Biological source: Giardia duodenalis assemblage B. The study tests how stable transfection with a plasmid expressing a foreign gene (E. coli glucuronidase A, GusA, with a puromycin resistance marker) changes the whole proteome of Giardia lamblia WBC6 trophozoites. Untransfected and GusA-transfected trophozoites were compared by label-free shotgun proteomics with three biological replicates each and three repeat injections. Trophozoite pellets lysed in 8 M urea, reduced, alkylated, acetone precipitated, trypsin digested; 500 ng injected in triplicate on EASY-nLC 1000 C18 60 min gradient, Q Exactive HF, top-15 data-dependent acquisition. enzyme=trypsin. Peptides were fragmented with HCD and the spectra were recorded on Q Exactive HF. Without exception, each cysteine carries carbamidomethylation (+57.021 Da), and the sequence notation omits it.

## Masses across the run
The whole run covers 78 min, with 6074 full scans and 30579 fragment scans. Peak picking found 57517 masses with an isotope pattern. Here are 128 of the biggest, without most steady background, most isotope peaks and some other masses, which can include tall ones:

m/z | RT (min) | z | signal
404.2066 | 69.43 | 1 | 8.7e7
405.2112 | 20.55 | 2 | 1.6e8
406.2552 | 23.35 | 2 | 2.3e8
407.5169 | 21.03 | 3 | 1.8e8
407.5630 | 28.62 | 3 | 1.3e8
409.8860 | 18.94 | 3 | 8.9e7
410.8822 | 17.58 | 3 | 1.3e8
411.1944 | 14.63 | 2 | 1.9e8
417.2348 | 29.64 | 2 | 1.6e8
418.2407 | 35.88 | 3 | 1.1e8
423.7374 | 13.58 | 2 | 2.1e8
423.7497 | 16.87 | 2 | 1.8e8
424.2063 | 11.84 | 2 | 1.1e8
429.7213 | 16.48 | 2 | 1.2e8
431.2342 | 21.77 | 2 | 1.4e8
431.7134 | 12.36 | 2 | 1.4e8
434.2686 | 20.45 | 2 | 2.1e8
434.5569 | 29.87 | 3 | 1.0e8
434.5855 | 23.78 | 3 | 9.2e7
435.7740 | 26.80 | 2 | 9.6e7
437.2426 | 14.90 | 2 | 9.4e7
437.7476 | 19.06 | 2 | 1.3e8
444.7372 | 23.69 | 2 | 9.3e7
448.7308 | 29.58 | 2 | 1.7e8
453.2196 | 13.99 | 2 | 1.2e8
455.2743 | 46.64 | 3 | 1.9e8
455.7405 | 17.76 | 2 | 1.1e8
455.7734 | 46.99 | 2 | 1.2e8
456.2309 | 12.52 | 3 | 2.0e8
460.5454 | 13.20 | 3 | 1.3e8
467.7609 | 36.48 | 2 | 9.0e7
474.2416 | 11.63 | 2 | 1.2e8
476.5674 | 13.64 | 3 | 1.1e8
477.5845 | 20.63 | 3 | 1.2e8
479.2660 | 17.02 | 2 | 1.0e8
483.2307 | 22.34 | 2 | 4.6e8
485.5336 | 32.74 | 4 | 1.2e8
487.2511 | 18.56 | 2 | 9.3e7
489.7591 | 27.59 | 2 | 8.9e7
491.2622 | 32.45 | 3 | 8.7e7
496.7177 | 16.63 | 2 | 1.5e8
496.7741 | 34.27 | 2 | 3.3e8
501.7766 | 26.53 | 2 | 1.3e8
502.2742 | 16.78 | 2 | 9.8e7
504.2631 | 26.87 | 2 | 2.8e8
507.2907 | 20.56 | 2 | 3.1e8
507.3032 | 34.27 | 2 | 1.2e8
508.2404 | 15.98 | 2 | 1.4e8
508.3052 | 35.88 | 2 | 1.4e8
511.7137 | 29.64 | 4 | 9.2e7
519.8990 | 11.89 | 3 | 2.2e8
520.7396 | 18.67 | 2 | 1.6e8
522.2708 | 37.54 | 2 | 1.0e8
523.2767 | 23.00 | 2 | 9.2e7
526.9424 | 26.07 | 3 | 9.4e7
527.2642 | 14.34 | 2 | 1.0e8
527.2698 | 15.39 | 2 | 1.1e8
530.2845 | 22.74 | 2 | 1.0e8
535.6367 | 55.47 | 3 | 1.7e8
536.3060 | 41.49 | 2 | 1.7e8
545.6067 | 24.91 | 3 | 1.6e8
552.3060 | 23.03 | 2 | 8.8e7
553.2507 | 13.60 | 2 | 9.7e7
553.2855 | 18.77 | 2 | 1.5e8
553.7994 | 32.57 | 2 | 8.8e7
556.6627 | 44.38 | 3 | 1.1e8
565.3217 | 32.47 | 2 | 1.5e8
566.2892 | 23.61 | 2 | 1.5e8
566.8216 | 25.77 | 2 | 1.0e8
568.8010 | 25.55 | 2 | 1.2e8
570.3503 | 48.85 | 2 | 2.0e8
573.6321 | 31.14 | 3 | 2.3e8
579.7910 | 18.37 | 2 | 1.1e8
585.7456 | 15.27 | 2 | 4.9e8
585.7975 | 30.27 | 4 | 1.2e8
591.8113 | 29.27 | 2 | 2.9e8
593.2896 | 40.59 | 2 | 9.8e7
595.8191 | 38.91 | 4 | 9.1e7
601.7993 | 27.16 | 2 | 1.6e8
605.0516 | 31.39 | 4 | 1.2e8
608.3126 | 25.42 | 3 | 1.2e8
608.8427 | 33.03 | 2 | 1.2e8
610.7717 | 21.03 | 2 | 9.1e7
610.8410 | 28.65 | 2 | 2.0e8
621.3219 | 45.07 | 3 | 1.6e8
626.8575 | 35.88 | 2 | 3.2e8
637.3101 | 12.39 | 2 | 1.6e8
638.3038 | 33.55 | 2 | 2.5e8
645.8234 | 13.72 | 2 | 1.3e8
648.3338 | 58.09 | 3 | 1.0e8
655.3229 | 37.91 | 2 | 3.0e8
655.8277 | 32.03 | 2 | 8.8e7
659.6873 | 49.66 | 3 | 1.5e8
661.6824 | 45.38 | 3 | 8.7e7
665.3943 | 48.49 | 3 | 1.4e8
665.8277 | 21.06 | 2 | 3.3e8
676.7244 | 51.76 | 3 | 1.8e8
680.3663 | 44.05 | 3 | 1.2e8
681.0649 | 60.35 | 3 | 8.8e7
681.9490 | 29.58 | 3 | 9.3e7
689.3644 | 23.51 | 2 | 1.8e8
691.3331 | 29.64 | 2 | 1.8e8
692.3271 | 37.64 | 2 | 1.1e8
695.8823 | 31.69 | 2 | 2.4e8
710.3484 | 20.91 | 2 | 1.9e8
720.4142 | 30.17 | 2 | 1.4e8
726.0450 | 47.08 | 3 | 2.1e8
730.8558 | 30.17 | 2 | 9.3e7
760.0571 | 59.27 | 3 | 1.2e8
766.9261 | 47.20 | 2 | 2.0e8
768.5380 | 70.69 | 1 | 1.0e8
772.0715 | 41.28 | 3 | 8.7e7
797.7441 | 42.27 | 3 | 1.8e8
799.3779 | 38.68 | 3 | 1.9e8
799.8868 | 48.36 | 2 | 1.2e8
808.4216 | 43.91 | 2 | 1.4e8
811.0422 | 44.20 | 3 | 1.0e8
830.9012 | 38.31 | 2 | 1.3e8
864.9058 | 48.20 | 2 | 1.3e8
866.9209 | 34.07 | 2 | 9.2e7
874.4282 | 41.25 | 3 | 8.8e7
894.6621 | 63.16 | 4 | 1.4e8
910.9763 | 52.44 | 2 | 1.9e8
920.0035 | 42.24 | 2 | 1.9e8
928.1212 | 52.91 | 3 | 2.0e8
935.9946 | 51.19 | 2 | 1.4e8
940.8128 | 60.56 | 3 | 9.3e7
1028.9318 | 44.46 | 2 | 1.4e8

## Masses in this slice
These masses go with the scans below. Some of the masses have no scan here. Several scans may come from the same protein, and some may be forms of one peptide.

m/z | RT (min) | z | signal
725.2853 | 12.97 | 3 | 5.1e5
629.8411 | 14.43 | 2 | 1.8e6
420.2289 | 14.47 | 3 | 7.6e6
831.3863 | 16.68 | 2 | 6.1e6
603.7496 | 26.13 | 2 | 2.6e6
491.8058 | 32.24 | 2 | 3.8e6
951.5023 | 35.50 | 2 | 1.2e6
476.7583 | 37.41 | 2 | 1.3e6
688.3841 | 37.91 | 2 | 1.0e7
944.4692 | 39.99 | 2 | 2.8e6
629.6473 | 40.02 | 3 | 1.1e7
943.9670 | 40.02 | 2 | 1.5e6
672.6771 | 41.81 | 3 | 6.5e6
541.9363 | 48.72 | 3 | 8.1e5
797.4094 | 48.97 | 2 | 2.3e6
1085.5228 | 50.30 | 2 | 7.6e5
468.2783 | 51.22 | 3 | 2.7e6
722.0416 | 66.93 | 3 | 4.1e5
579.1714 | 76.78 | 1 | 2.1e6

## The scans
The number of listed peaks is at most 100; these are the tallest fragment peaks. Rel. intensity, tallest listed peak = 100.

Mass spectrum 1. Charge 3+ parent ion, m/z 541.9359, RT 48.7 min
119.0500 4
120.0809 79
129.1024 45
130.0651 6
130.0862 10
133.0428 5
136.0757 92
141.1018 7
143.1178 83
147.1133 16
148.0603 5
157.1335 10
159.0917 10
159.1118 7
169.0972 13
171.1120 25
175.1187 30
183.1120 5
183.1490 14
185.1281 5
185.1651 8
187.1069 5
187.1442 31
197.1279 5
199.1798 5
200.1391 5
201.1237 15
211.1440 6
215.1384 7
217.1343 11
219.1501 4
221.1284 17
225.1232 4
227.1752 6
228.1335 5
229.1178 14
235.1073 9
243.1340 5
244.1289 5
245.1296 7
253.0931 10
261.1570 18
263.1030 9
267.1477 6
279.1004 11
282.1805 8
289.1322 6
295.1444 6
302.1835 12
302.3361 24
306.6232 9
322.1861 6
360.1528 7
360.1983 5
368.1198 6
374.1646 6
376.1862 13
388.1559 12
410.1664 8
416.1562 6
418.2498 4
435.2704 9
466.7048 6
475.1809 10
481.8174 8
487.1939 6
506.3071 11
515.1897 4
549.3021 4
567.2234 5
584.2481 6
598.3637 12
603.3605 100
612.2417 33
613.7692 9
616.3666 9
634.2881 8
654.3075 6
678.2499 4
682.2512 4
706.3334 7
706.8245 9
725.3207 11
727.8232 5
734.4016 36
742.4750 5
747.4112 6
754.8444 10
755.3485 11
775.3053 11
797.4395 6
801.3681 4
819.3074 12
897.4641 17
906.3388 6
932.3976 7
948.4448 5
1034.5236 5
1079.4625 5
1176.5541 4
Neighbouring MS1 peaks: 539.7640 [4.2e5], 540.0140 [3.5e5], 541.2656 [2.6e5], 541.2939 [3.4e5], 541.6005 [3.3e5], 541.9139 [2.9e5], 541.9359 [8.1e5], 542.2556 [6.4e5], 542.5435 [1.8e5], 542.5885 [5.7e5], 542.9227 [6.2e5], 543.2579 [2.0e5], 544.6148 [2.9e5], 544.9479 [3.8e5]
Labelled peaks:
- imm. F, 120.0809
- imm. Y, 136.0757
- y1, 175.1187
- a2, 183.1490
- b2, 211.1440
- int PAL, 282.1805
- y5^2, 302.1835
- y2, 322.1861
- int PFD, 360.1528
- int DDH, 368.1198
- int DHY, 416.1562
- y3, 435.2704
- int PFDD, 475.1809
- y4, 506.3071
- int FDDH, 515.1897
- y5, 603.3605
- int PFDDH, 612.2417
- b6, 725.3207
- y6, 734.4016
- int PFDDHY, 775.3053
- y7, 897.4641
- y8, 1034.5236
Interpretation: LPFDDHYMPALFR picked at isotope +2
Match confidence: very high, 99%
Source protein: Kinase/ CAMK CAMKL (QR46_2674, A0A132NTG3)

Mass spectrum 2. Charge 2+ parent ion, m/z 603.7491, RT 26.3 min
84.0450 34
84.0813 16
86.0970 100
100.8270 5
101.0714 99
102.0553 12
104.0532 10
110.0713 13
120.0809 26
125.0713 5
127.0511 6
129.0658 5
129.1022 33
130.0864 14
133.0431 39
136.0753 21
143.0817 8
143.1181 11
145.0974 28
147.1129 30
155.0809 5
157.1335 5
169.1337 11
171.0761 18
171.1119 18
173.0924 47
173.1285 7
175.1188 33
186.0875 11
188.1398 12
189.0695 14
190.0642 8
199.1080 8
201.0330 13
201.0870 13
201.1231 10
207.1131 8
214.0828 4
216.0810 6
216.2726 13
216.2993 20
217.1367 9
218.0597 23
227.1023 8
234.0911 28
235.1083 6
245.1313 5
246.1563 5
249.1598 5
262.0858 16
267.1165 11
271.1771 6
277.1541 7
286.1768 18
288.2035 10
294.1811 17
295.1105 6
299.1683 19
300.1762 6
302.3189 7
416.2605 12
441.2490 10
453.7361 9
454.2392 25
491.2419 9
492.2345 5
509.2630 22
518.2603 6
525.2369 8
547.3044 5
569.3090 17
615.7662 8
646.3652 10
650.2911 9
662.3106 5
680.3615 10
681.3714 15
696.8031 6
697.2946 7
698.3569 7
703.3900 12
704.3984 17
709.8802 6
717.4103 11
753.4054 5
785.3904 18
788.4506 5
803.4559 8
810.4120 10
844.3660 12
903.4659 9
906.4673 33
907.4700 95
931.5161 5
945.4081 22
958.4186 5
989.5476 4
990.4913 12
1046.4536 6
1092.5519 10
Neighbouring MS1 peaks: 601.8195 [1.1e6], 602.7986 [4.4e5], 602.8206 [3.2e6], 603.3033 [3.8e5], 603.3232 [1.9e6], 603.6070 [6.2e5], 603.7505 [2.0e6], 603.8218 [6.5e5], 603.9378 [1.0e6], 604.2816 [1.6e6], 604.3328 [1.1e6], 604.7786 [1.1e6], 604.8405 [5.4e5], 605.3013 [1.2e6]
Labelled peaks:
- imm. E-H2O, 84.0450
- imm. K-NH3, 84.0813
- imm. E, 102.0553
- imm. F, 120.0809
- y1-H2O, 129.1022
- y1-NH3, 130.0864
- a1, 133.0431
- y1, 147.1129
- a2, 234.0911
- b2, 262.0858
- y2-NH3, 277.1541
- y2, 294.1811
- y3, 441.2490
- y5, 569.3090
- y6, 698.3569
- y7, 785.3904
- y8, 945.4081
- y9, 1046.4536
Interpretation: CTCSEGAFFK
Match confidence: very high, 99%

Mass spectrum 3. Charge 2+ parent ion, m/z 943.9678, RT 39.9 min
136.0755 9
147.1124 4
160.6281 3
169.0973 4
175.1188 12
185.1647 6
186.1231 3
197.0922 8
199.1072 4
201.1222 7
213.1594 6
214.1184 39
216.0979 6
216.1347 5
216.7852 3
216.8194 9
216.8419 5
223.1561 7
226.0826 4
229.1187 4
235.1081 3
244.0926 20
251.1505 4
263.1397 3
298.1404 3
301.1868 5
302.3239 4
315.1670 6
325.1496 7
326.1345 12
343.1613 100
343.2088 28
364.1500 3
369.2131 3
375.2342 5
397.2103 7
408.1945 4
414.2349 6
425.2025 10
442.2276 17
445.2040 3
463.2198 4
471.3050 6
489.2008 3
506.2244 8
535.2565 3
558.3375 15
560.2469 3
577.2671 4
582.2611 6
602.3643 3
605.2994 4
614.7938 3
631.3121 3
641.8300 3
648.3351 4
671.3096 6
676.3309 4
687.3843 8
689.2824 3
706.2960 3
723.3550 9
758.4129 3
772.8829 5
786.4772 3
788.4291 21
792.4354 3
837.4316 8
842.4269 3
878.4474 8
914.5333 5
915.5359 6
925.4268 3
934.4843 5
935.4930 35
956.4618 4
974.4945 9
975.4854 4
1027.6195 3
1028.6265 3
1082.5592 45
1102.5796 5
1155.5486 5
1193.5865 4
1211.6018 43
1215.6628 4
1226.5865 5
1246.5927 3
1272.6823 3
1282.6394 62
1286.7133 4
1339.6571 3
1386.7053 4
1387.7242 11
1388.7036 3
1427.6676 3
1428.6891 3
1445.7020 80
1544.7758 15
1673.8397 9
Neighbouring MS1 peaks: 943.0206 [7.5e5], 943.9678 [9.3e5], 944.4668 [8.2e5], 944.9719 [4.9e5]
Labelled peaks:
- imm. Y, 136.0755
- int PA, 169.0973
- y1, 175.1188
- a2, 186.1231
- b2-NH3, 197.0922
- int EV-CO, 201.1222
- b2, 214.1184
- int NE-CO, 216.0979
- int SK, 216.1347
- int NE-H2O, 226.0826
- int EV, 229.1187
- int YA, 235.1081
- int NE, 244.0926
- int VY, 263.1397
- a3, 315.1670
- b3-H2O, 325.1496
- b3-NH3, 326.1345
- b3, 343.1613
- y3, 343.2088
- int YAE, 364.1500
- a4, 414.2349
- b4-NH3, 425.2025
- b4, 442.2276
- int EVYA, 463.2198
- y4, 471.3050
- int NEVY, 506.2244
- y5, 558.3375
- b5, 605.2994
- y11^2, 641.8300
- a6, 648.3351
- b6, 676.3309
- y6, 687.3843
- y12^2, 723.3550
- y13^2, 772.8829
- y7, 788.4291
- y8, 935.4930
- y9, 1082.5592
- y10-H2O, 1193.5865
- y10, 1211.6018
- y11, 1282.6394
- y12-NH3, 1428.6891
- y12, 1445.7020
- y13, 1544.7758
- y14, 1673.8397
Interpretation: VNEVYAEFFTESKPAR
Match confidence: very high, 99%

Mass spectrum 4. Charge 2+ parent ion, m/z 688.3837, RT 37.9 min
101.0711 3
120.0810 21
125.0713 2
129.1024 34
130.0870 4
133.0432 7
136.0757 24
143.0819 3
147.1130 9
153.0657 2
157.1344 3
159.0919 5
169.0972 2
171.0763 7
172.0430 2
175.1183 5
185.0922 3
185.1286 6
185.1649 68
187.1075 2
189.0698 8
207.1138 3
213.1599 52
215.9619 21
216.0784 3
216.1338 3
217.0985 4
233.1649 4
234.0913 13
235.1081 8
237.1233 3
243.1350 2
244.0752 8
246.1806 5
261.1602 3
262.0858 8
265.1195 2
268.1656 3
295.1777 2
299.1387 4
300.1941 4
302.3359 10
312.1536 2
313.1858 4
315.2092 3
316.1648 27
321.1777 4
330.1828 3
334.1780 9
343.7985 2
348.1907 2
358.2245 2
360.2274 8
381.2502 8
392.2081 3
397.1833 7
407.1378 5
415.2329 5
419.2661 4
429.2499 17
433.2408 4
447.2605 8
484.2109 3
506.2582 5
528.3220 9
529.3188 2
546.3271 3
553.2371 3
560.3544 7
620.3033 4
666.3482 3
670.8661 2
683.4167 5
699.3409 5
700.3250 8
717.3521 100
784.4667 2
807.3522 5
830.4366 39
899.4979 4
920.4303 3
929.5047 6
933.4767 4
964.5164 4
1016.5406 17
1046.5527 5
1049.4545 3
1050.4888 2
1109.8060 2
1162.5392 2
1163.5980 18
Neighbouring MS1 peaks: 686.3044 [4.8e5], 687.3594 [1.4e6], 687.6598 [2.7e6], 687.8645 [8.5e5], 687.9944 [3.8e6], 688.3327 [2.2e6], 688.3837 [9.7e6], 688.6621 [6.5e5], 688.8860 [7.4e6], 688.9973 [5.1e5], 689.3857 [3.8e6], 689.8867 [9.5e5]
Labelled peaks:
- imm. F, 120.0810
- y1-H2O, 129.1024
- y1-NH3, 130.0870
- y1, 147.1130
- int SV-H2O, 169.0972
- a2, 185.1649
- int SV, 187.1075
- int FS-CO, 207.1138
- b2, 213.1599
- y2-H2O, 216.1338
- int FS-H2O, 217.0985
- int IF-CO, 233.1649
- int FS, 235.1081
- int IF, 261.1602
- int SVI, 300.1941
- int FSV-H2O, 316.1648
- y3, 321.1777
- int IFS-H2O, 330.1828
- int FSV, 334.1780
- int IFS, 348.1907
- b3, 360.2274
- y4, 392.2081
- int PNNA, 397.1833
- a4, 419.2661
- b4-H2O, 429.2499
- b4, 447.2605
- y5, 506.2582
- b5-H2O, 528.3220
- b5, 546.3271
- y6, 620.3033
- y7-H2O, 699.3409
- y7-NH3, 700.3250
- y7, 717.3521
- y8, 830.4366
- y9, 929.5047
- y10, 1016.5406
- y11, 1163.5980
Interpretation: VIFSVIPNNASSK
Match confidence: very high, 99%

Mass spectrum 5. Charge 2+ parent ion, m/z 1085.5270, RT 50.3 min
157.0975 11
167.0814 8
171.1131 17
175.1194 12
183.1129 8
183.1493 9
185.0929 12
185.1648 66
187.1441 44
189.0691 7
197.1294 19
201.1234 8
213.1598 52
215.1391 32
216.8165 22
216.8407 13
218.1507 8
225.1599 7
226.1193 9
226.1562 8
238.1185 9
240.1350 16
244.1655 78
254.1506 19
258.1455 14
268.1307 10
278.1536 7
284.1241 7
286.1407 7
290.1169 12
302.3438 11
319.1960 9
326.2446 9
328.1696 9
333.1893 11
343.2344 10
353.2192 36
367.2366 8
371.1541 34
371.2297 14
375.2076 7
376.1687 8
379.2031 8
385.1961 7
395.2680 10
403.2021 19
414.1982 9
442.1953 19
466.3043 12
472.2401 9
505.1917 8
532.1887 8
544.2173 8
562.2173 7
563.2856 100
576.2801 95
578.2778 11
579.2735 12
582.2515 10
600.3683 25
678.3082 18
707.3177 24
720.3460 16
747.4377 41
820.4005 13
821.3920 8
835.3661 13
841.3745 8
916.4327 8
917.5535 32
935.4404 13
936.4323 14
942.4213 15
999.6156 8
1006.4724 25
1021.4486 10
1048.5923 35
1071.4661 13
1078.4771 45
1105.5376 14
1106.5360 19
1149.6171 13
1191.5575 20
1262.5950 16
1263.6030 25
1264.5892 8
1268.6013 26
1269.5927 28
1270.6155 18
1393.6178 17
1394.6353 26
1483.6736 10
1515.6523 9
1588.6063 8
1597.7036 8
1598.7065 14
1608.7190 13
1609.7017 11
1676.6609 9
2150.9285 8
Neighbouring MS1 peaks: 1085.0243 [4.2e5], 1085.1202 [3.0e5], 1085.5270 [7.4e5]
Labelled peaks:
- b2, 171.1131
- y2-NH3, 201.1234
- y2, 218.1507
- y3, 319.1960
- b5, 472.2401
- y5, 576.2801
- y6, 707.3177
- y7, 820.4005
- y8, 935.4404
- y9, 1006.4724
- y10, 1105.5376
- y10+i, 1106.5360
- y11, 1268.6013
- y14, 1597.7036
- y14+i, 1598.7065
Interpretation: GIVDSVDDVYVADIMPCTAK picked at isotope +2
Match confidence: high, 90%

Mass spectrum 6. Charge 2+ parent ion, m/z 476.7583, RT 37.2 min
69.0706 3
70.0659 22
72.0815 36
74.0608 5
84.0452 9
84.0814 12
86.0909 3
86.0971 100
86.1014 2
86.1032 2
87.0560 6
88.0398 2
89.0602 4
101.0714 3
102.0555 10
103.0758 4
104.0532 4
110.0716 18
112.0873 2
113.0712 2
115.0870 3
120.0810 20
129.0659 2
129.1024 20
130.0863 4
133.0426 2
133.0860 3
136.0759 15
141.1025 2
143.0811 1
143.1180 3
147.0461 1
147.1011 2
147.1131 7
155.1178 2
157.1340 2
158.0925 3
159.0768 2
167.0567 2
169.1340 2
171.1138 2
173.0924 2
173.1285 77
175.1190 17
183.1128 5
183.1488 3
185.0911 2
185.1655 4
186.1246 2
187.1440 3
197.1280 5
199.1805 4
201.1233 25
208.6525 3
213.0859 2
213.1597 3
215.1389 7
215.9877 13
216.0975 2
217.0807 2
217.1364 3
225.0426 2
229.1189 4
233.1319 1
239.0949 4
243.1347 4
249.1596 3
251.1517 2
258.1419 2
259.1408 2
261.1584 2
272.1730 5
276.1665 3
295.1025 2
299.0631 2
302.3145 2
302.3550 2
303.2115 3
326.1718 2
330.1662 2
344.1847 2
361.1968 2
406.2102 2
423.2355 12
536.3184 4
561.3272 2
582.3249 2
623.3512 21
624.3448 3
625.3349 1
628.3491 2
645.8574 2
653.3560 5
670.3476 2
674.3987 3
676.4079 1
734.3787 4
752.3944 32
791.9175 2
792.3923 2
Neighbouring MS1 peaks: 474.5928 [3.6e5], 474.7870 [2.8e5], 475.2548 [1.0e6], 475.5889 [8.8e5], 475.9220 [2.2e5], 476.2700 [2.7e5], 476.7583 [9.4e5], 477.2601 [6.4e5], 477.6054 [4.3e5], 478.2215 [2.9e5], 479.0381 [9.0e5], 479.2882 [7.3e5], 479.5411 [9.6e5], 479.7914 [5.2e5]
Labelled peaks:
- imm. T, 74.0608
- imm. E-H2O, 84.0452
- imm. L/I, 86.0971
- imm. E, 102.0555
- imm. R-NH3, 112.0873
- imm. F, 120.0810
- y1-NH3, 158.0925
- a2, 173.1285
- y1, 175.1190
- b2-H2O, 183.1128
- b2, 201.1233
- int LE-CO, 215.1389
- int ES, 217.0807
- int LE, 243.1347
- y2-NH3, 259.1408
- int IF, 261.1584
- y2, 276.1665
- b3, 330.1662
- y3-NH3, 406.2102
- y3, 423.2355
- y4, 536.3184
- y5, 623.3512
- y6-H2O, 734.3787
- y6, 752.3944
Interpretation: SLESIFTR
Match confidence: very high, 99%

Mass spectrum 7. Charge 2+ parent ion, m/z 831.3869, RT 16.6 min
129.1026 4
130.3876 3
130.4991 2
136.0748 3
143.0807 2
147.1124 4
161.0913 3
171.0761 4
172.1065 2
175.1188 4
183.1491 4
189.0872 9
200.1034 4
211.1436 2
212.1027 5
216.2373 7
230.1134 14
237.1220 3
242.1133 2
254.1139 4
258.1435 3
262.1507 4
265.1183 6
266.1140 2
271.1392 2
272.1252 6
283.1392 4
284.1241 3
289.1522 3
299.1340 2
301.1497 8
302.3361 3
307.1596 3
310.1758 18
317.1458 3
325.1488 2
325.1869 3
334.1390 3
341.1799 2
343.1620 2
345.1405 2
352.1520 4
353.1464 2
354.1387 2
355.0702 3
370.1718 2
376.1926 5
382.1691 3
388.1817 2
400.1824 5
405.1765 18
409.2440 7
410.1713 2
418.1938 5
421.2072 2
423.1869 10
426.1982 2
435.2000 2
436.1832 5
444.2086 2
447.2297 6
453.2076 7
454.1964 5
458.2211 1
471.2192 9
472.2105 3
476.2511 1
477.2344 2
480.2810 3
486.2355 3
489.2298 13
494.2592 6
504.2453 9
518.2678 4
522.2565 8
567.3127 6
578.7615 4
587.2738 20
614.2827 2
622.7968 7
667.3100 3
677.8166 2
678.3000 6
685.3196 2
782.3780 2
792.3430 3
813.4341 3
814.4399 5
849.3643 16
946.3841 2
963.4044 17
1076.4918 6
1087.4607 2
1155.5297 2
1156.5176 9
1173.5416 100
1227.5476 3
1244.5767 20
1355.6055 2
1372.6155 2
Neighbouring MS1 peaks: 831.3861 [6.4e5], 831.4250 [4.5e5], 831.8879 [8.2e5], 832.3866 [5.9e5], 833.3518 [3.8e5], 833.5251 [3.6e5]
Labelled peaks:
- int AA, 143.0807
- a2, 161.0913
- b2-H2O, 171.0761
- int QA-CO, 172.1065
- y1, 175.1188
- int PL-CO, 183.1491
- b2, 189.0872
- int QA, 200.1034
- int PL, 211.1436
- int TQ-H2O, 212.1027
- int TQ, 230.1134
- y2, 262.1507
- b3-H2O, 272.1252
- int TQA-H2O, 283.1392
- int STQ-H2O, 299.1340
- int TQA, 301.1497
- int STQ, 317.1458
- int PLN, 325.1869
- y3, 376.1926
- int STQA, 388.1817
- b4-H2O, 400.1824
- b4, 418.1938
- y4, 447.2297
- b5-H2O, 471.2192
- b5-NH3, 472.2105
- b5, 489.2298
- y5, 518.2678
- y11-NH3^2, 578.7615
- y11^2, 587.2738
- y12-NH3^2, 614.2827
- y12^2, 622.7968
- y13-H2O^2, 677.8166
- y6, 678.3000
- y7, 792.3430
- y8, 849.3643
- y9-NH3, 946.3841
- y9, 963.4044
- y10, 1076.4918
- y11-H2O, 1155.5297
- y11-NH3, 1156.5176
- y11, 1173.5416
- y12-NH3, 1227.5476
- y12, 1244.5767
- y13-NH3, 1355.6055
Interpretation: TSTQAPLNGNCAANSR
Match confidence: very high, 99%

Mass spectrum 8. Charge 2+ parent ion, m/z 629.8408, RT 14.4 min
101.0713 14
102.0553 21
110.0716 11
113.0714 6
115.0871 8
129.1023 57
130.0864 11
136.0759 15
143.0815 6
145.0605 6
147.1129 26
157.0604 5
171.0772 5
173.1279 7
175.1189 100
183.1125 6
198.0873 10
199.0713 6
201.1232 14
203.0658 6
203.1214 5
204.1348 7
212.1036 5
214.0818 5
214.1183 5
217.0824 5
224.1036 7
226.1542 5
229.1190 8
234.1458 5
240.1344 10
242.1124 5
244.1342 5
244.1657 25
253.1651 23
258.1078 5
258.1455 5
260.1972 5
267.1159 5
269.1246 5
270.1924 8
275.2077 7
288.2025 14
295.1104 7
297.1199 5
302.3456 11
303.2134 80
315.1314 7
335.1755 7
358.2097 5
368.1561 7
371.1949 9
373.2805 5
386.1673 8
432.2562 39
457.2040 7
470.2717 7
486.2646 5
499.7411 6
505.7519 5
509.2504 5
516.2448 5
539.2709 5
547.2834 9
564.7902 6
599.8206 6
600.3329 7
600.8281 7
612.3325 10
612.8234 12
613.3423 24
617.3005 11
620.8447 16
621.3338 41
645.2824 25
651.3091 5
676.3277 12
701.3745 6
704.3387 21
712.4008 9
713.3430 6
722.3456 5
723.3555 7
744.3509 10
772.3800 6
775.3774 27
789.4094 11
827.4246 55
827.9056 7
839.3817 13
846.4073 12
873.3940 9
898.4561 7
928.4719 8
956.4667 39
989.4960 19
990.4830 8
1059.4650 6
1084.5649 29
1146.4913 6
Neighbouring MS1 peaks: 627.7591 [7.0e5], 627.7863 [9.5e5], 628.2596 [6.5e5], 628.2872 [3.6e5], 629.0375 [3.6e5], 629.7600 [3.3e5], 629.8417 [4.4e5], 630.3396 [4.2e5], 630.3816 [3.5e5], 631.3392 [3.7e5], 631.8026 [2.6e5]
Labelled peaks:
- imm. E, 102.0553
- y1, 175.1189
- int EK-H2O, 240.1344
- b2-NH3, 253.1651
- int EK, 258.1455
- b2, 270.1924
- y2, 303.2134
- y3, 432.2562
- b4, 470.2717
- y4, 547.2834
- y9-NH3^2, 564.7902
- p-NH3^2, 621.3338
- y5, 676.3277
- b6, 712.4008
- y6-NH3, 772.3800
- y6, 789.4094
- b7, 827.4246
- a8, 928.4719
- b8, 956.4667
- y8, 989.4960
- b9, 1084.5649
Interpretation: LRAEIEDEKR
Match confidence: very high, 99%

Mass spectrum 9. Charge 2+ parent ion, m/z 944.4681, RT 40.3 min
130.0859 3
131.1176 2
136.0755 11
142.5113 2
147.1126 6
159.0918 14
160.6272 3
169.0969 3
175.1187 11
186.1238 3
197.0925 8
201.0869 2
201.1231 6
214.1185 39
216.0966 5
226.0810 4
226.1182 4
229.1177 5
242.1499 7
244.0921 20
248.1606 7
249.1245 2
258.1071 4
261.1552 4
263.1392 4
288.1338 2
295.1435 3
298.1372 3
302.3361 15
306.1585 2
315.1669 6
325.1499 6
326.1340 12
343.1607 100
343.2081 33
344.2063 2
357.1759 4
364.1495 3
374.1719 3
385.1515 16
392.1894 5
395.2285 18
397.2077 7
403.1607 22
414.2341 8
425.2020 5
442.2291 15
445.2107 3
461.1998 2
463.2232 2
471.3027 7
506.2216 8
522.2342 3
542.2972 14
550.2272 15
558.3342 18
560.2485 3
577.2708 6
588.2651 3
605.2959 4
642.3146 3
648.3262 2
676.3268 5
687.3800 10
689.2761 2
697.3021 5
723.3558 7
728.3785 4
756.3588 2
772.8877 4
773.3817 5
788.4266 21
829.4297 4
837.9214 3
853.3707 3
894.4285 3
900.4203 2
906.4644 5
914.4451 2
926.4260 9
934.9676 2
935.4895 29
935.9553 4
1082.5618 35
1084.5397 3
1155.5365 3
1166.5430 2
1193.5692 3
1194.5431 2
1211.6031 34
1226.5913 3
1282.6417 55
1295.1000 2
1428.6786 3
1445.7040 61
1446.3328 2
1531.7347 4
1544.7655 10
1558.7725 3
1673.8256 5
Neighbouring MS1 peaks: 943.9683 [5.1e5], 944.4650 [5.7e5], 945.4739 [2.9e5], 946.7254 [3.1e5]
Labelled peaks:
- imm. Y, 136.0755
- int PA, 169.0969
- y1, 175.1187
- a2, 186.1238
- b2-NH3, 197.0925
- int AE, 201.0869
- int EV-CO, 201.1231
- b2, 214.1185
- int NE-CO, 216.0966
- int NE-H2O, 226.0810
- int EV, 229.1177
- int NE, 244.0921
- int FT, 249.1245
- int VY, 263.1392
- int FF, 295.1435
- a3, 315.1669
- b3-H2O, 325.1499
- b3-NH3, 326.1340
- b3, 343.1607
- y3, 343.2081
- int YAE, 364.1495
- a4, 414.2341
- b4-NH3, 425.2020
- b4, 442.2291
- y4, 471.3027
- int NEVY, 506.2216
- y5, 558.3342
- b5-NH3, 588.2651
- b5, 605.2959
- b6, 676.3268
- y6, 687.3800
- y12^2, 723.3558
- y13^2, 772.8877
- y7, 788.4266
- y15^2, 894.4285
- p-H2O^2, 934.9676
- y8, 935.4895
- y9, 1082.5618
- y10, 1211.6031
- y11, 1282.6417
- y12-NH3, 1428.6786
- y12, 1445.7040
- y13, 1544.7655
- y14, 1673.8256
Interpretation: VNEVYAEFFTESKPAR picked at isotope +1
Match confidence: very high, 99%

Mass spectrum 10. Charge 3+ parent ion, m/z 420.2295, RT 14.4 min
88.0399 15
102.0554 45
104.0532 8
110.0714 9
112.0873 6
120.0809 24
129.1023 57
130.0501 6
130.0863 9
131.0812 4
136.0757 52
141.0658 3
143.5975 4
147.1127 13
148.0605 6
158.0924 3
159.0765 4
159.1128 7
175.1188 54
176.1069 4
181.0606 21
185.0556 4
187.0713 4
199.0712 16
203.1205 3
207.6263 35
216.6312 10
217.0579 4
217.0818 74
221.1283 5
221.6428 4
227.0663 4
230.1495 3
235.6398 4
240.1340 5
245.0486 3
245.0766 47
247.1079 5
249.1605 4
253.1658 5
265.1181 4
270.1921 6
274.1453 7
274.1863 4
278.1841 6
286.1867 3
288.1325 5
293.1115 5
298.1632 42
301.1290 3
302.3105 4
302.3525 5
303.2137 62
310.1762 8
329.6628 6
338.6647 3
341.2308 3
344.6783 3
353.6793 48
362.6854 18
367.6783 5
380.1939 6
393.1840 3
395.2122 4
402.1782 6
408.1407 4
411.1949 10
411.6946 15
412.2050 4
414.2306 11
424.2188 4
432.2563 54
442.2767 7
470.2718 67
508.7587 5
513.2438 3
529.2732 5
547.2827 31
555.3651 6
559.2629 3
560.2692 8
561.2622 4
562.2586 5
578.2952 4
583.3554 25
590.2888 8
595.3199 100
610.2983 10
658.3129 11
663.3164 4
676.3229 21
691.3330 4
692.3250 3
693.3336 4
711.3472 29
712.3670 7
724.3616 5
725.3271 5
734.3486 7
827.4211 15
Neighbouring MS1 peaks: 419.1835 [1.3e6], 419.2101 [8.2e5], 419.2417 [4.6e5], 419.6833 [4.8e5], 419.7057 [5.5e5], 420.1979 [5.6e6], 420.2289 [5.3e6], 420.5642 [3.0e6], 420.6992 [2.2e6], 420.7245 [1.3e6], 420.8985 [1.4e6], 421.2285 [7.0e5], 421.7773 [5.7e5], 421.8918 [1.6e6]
Same neutral mass as scan 8, in a different charge state and at about the same time. The peaks in common include that scan's b2, b4, b7, y1, y2, y3, y4 and y5.
Labelled peaks:
- imm. D, 88.0399
- imm. E, 102.0554
- imm. R-NH3, 112.0873
- y2-NH3^2, 143.5975
- y1-NH3, 158.0924
- y1, 175.1188
- y3-H2O^2, 207.6263
- y3^2, 216.6312
- b4^2, 235.6398
- b2-NH3, 253.1658
- b2, 270.1921
- y4^2, 274.1453
- y2-NH3, 286.1867
- y2, 303.2137
- y5-H2O^2, 329.6628
- y5^2, 338.6647
- b3, 341.2308
- y6^2, 395.2122
- p-H2O^3, 414.2306
- y3, 432.2563
- a4, 442.2767
- b4, 470.2718
- y4-H2O, 529.2732
- y4, 547.2827
- a5, 555.3651
- b5, 583.3554
- y5-H2O, 658.3129
- y5, 676.3229
- b7, 827.4211
Interpretation: LRAEIEDEKR
Match confidence: very high, 99%

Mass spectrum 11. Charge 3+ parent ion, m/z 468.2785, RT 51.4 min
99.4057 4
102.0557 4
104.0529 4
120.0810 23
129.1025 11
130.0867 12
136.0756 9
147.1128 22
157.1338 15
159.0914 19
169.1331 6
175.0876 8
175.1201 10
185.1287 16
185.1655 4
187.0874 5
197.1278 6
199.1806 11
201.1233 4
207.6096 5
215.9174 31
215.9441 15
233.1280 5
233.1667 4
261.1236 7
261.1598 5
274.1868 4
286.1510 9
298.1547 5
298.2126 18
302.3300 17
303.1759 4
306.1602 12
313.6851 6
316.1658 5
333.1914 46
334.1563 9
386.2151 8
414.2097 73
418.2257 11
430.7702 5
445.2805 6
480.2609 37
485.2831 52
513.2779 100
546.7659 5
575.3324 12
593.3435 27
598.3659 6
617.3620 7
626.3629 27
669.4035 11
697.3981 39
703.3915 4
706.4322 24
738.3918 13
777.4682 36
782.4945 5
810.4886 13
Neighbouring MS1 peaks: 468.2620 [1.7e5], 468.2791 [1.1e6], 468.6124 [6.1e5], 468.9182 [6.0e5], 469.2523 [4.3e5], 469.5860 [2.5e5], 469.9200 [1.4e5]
Labelled peaks:
- imm. E, 102.0557
- imm. F, 120.0810
- y1-H2O, 129.1025
- y1-NH3, 130.0867
- y1, 147.1128
- int LA-CO, 157.1338
- imm. W, 159.0914
- int LA, 185.1287
- b3^2, 207.6096
- int IF-CO, 233.1667
- int IF, 261.1598
- b2, 286.1510
- int LAL, 298.2126
- int FW-CO, 306.1602
- b5^2, 313.6851
- y2-NH3, 316.1658
- y2, 333.1914
- int FW, 334.1563
- a3, 386.2151
- b3, 414.2097
- int ALIF, 445.2805
- y3, 480.2609
- a4, 485.2831
- b4, 513.2779
- y4-H2O, 575.3324
- y4, 593.3435
- a5, 598.3659
- b5, 626.3629
- a6, 669.4035
- b6, 697.3981
- y5, 706.4322
- y6, 777.4682
- b7, 810.4886
Interpretation: REQVLALIFWK
Match confidence: very high, 99%

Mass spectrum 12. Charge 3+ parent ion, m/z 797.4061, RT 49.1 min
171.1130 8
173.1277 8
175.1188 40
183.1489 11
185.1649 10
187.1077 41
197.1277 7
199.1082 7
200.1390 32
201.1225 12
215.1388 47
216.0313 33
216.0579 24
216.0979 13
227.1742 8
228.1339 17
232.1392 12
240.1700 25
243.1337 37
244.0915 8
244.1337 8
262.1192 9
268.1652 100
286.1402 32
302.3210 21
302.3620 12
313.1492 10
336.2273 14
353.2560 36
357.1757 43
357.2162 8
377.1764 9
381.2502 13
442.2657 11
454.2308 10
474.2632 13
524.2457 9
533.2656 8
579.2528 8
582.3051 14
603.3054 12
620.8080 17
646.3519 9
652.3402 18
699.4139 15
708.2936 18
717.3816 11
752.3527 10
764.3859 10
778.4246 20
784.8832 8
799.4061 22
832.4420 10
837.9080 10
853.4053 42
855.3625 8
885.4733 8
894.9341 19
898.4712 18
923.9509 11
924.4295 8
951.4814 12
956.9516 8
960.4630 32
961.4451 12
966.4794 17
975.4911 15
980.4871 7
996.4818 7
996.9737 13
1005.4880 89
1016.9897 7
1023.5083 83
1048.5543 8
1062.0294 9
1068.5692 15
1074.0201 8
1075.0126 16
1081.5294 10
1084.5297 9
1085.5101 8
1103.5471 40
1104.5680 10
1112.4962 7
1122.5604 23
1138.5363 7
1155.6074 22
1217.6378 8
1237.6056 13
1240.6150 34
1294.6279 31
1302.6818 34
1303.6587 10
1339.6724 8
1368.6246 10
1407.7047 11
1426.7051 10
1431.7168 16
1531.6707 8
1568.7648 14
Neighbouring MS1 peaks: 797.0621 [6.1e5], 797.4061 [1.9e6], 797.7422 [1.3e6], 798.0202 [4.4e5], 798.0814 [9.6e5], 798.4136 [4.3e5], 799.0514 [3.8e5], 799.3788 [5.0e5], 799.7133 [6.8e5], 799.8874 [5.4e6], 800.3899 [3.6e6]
Labelled peaks:
- y1, 175.1188
- a3, 240.1700
- b3, 268.1652
- int PSQ, 313.1492
- a4, 353.2560
- b4, 381.2502
- int PSQEH, 579.2528
- y5, 652.3402
- int PSQEHE, 708.2936
- y13^2, 784.8832
- y6, 799.4061
- y7, 898.4712
- y16^2, 956.9516
- y17-H2O^2, 996.4818
- y17-NH3^2, 996.9737
- y17^2, 1005.4880
- y18^2, 1062.0294
- y9, 1068.5692
- y10, 1155.6074
- y11, 1302.6818
- y12, 1431.7168
- y13, 1568.7648
Interpretation: GPLLPSQEHEFSGLVFNTYVR
Match confidence: very high, 99%
Source protein: Kinase/ CAMK CAMKL (QR46_2674, A0A132NTG3)
Looks chimeric with: SVLGDVGITEVFSDR/2 at m/z 797.41, with b2 187.1077, y3 377.1764, y4 524.2457, y6 752.3527, y7 853.4053, y8 966.4794, y9 1023.5083, b12 1217.6378, y11 1237.6056, y12 1294.6279, y13 1407.7047

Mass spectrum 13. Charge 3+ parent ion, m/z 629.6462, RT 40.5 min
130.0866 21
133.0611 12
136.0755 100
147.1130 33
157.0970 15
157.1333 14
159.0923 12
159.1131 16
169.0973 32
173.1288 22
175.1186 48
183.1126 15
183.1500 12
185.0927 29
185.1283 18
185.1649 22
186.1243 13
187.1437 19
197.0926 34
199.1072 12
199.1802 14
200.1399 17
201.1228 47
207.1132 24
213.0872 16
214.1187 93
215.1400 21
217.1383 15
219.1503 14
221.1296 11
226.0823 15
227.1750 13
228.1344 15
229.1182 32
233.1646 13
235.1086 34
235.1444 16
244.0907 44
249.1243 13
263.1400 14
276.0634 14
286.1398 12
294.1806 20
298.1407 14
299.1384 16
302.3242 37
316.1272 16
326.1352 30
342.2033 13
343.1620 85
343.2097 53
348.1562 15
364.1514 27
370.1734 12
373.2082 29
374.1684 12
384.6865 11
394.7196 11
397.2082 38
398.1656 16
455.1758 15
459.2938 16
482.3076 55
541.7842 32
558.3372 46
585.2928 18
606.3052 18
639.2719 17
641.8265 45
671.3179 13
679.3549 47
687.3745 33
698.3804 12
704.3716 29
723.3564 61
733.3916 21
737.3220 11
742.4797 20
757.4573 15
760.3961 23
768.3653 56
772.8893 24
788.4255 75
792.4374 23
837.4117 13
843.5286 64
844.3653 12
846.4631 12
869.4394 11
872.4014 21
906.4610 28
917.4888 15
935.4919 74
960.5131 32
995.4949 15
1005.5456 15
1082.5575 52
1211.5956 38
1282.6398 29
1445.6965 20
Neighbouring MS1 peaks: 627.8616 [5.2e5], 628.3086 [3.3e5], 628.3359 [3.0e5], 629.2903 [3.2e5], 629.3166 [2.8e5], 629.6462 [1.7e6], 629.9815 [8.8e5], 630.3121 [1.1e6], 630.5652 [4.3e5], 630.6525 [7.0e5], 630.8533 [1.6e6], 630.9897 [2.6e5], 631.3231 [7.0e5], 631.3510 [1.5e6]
Same neutral mass as scan 3, in a different charge state. The peaks in common include scan 3's y8, y9, y10, y11, y11^2, y12, y12^2 and y13^2.
Labelled peaks:
- imm. Y, 136.0755
- y1, 175.1186
- a2, 186.1243
- b2-NH3, 197.0926
- b2, 214.1187
- b3-NH3, 326.1352
- b3, 343.1620
- y3, 343.2097
- int AEF, 348.1562
- int YAE, 364.1514
- y7^2, 394.7196
- y9^2, 541.7842
- y5, 558.3372
- y10^2, 606.3052
- y11^2, 641.8265
- y6, 687.3745
- y12^2, 723.3564
- y13^2, 772.8893
- y7, 788.4255
- y14^2, 837.4117
- y8-H2O, 917.4888
- y8, 935.4919
- y9, 1082.5575
- y10, 1211.5956
- y11, 1282.6398
- y12, 1445.6965
Interpretation: VNEVYAEFFTESKPAR
Match confidence: very high, 99%

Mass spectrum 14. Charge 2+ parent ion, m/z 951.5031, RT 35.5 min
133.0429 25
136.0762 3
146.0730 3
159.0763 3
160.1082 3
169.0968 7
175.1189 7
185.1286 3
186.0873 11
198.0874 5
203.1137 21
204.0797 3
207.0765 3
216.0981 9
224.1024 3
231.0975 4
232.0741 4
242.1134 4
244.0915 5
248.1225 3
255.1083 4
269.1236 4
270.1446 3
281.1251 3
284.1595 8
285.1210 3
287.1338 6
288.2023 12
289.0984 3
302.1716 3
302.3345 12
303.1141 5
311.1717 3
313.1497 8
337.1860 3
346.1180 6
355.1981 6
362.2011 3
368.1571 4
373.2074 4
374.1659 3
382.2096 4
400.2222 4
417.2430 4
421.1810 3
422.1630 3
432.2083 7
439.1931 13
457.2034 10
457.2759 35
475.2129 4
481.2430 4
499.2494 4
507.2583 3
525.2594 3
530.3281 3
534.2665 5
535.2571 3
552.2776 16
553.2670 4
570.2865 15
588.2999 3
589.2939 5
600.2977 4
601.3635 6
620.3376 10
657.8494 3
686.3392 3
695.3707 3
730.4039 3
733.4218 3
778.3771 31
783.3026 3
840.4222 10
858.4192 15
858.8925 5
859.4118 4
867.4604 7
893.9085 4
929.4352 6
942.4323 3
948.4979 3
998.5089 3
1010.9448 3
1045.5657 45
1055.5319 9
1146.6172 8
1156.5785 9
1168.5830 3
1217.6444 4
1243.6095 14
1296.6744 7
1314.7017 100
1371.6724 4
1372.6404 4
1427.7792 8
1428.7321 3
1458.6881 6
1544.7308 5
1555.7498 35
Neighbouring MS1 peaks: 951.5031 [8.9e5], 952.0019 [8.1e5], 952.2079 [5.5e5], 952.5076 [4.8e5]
Labelled peaks:
- imm. Y, 136.0762
- b2, 159.0763
- int GGT-H2O, 198.0874
- int GGT, 216.0981
- b3-H2O, 269.1236
- int PAT, 270.1446
- int STL-H2O, 284.1595
- b3, 287.1338
- int STL, 302.1716
- int PGGV, 311.1717
- int TPGG, 313.1497
- b4, 374.1659
- b5-H2O, 457.2034
- y5, 457.2759
- b5, 475.2129
- b6-H2O, 570.2865
- b6, 588.2999
- int PGGTLY, 589.2939
- y6, 620.3376
- y14^2, 657.8494
- y7, 733.4218
- y11, 1045.5657
- y12, 1146.6172
- y13, 1217.6444
- y14, 1314.7017
- y15, 1427.7792
Interpretation: ASQSTLPATPGGTLYPGGVK
Match confidence: very high, 99%

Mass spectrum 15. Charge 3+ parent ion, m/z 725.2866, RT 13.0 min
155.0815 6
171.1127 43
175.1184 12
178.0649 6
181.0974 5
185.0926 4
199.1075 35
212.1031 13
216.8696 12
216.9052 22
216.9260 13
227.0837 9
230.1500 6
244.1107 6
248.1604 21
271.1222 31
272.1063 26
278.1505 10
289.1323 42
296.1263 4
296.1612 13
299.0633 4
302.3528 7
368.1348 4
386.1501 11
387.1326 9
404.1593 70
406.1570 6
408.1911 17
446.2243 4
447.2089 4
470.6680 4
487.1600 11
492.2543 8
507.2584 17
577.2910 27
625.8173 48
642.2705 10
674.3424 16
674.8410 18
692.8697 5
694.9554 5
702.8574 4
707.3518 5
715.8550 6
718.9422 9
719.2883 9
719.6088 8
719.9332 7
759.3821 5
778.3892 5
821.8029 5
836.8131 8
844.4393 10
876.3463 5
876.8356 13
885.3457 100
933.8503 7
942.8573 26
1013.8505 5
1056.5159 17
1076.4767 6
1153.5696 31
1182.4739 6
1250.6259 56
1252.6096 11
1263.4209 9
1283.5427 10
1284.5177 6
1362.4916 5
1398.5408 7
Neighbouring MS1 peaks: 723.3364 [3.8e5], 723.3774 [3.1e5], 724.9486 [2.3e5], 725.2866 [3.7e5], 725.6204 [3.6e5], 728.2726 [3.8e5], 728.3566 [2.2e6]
Labelled peaks: -
Interpretation: no peptide assigned

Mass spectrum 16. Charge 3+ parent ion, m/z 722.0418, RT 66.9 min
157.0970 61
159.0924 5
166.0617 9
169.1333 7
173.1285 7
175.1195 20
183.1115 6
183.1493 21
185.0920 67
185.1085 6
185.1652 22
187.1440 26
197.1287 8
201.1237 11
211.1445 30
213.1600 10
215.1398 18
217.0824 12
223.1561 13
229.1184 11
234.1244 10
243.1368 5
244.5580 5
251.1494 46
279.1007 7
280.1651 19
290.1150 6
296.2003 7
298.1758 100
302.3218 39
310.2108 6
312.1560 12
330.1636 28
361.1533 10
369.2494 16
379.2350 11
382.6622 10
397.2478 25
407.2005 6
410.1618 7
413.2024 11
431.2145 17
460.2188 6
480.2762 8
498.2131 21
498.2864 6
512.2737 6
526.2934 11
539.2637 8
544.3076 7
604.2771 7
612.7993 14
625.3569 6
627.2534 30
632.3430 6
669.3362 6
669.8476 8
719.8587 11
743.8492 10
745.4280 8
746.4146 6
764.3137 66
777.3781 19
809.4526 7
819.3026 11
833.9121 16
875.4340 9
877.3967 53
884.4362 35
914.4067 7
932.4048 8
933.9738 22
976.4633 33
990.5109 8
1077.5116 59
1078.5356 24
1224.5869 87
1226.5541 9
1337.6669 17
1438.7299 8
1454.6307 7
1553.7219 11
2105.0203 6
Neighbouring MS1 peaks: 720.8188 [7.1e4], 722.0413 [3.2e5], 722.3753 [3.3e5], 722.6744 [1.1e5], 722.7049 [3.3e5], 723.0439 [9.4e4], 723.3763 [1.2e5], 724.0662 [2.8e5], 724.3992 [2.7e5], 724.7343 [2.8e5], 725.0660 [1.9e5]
Labelled peaks:
- a2, 157.0970
- int VT-CO, 173.1285
- y1, 175.1195
- int VT-H2O, 183.1115
- int PL-CO, 183.1493
- b2, 185.0920
- int LV-CO, 185.1652
- int TL-CO, 187.1440
- int TL-H2O, 197.1287
- int VT, 201.1237
- int PL, 211.1445
- int LV, 213.1600
- int TL, 215.1398
- int DT, 217.0824
- int LH-CO, 223.1561
- int LD, 229.1184
- int LH, 251.1494
- b3-H2O, 280.1651
- b3, 298.1758
- int PLV, 310.2108
- int TLD-H2O, 312.1560
- int TLD, 330.1636
- a4, 369.2494
- b4-H2O, 379.2350
- y5^2, 382.6622
- b4, 397.2478
- int TLDT, 431.2145
- b5-H2O, 480.2762
- y3, 498.2131
- b5, 498.2864
- y8^2, 539.2637
- y9-NH3^2, 604.2771
- y9^2, 612.7993
- y4, 627.2534
- y10^2, 669.3362
- y11^2, 719.8587
- y5, 764.3137
- y12^2, 777.3781
- b8-H2O, 809.4526
- y13^2, 833.9121
- y14-H2O^2, 875.4340
- y6, 877.3967
- y14^2, 884.4362
- y15^2, 933.9738
- y7, 976.4633
- y16^2, 990.5109
- y8, 1077.5116
- y9, 1224.5869
- y10, 1337.6669
- y11, 1438.7299
- y12, 1553.7219
Interpretation: SPLVTLDTIFTVLHEYCR
Match confidence: very high, 99%

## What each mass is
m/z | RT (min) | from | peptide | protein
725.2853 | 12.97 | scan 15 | unlabelled | -
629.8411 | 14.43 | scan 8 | LRAEIEDEKR | -
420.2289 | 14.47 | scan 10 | LRAEIEDEKR | -
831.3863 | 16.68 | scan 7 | TSTQAPLNGNCAANSR | -
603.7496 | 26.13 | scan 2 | CTCSEGAFFK | -
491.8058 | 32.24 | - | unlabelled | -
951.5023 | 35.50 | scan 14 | ASQSTLPATPGGTLYPGGVK | -
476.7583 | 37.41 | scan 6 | SLESIFTR | -
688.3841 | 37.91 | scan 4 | VIFSVIPNNASSK | -
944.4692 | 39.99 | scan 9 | VNEVYAEFFTESKPAR picked at isotope +1 | -
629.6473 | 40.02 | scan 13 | VNEVYAEFFTESKPAR | -
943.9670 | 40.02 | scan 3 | VNEVYAEFFTESKPAR | -
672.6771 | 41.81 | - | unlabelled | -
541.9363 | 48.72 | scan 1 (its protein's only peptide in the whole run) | LPFDDHYMPALFR picked at isotope +2 | Kinase/ CAMK CAMKL (A0A132NTG3) (rests on one peptide)
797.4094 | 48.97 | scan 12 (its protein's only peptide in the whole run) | GPLLPSQEHEFSGLVFNTYVR | Kinase/ CAMK CAMKL (A0A132NTG3) (rests on one peptide)
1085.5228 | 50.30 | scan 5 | GIVDSVDDVYVADIMPCTAK picked at isotope +2 | -
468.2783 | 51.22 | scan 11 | REQVLALIFWK | -
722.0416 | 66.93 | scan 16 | SPLVTLDTIFTVLHEYCR | -
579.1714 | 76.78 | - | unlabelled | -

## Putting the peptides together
- Scans 1 and 12: 2 peptides of Kinase/ CAMK CAMKL (QR46_2674, A0A132NTG3). These scans cover residues 207-219 and 408-428 of its 629 residues.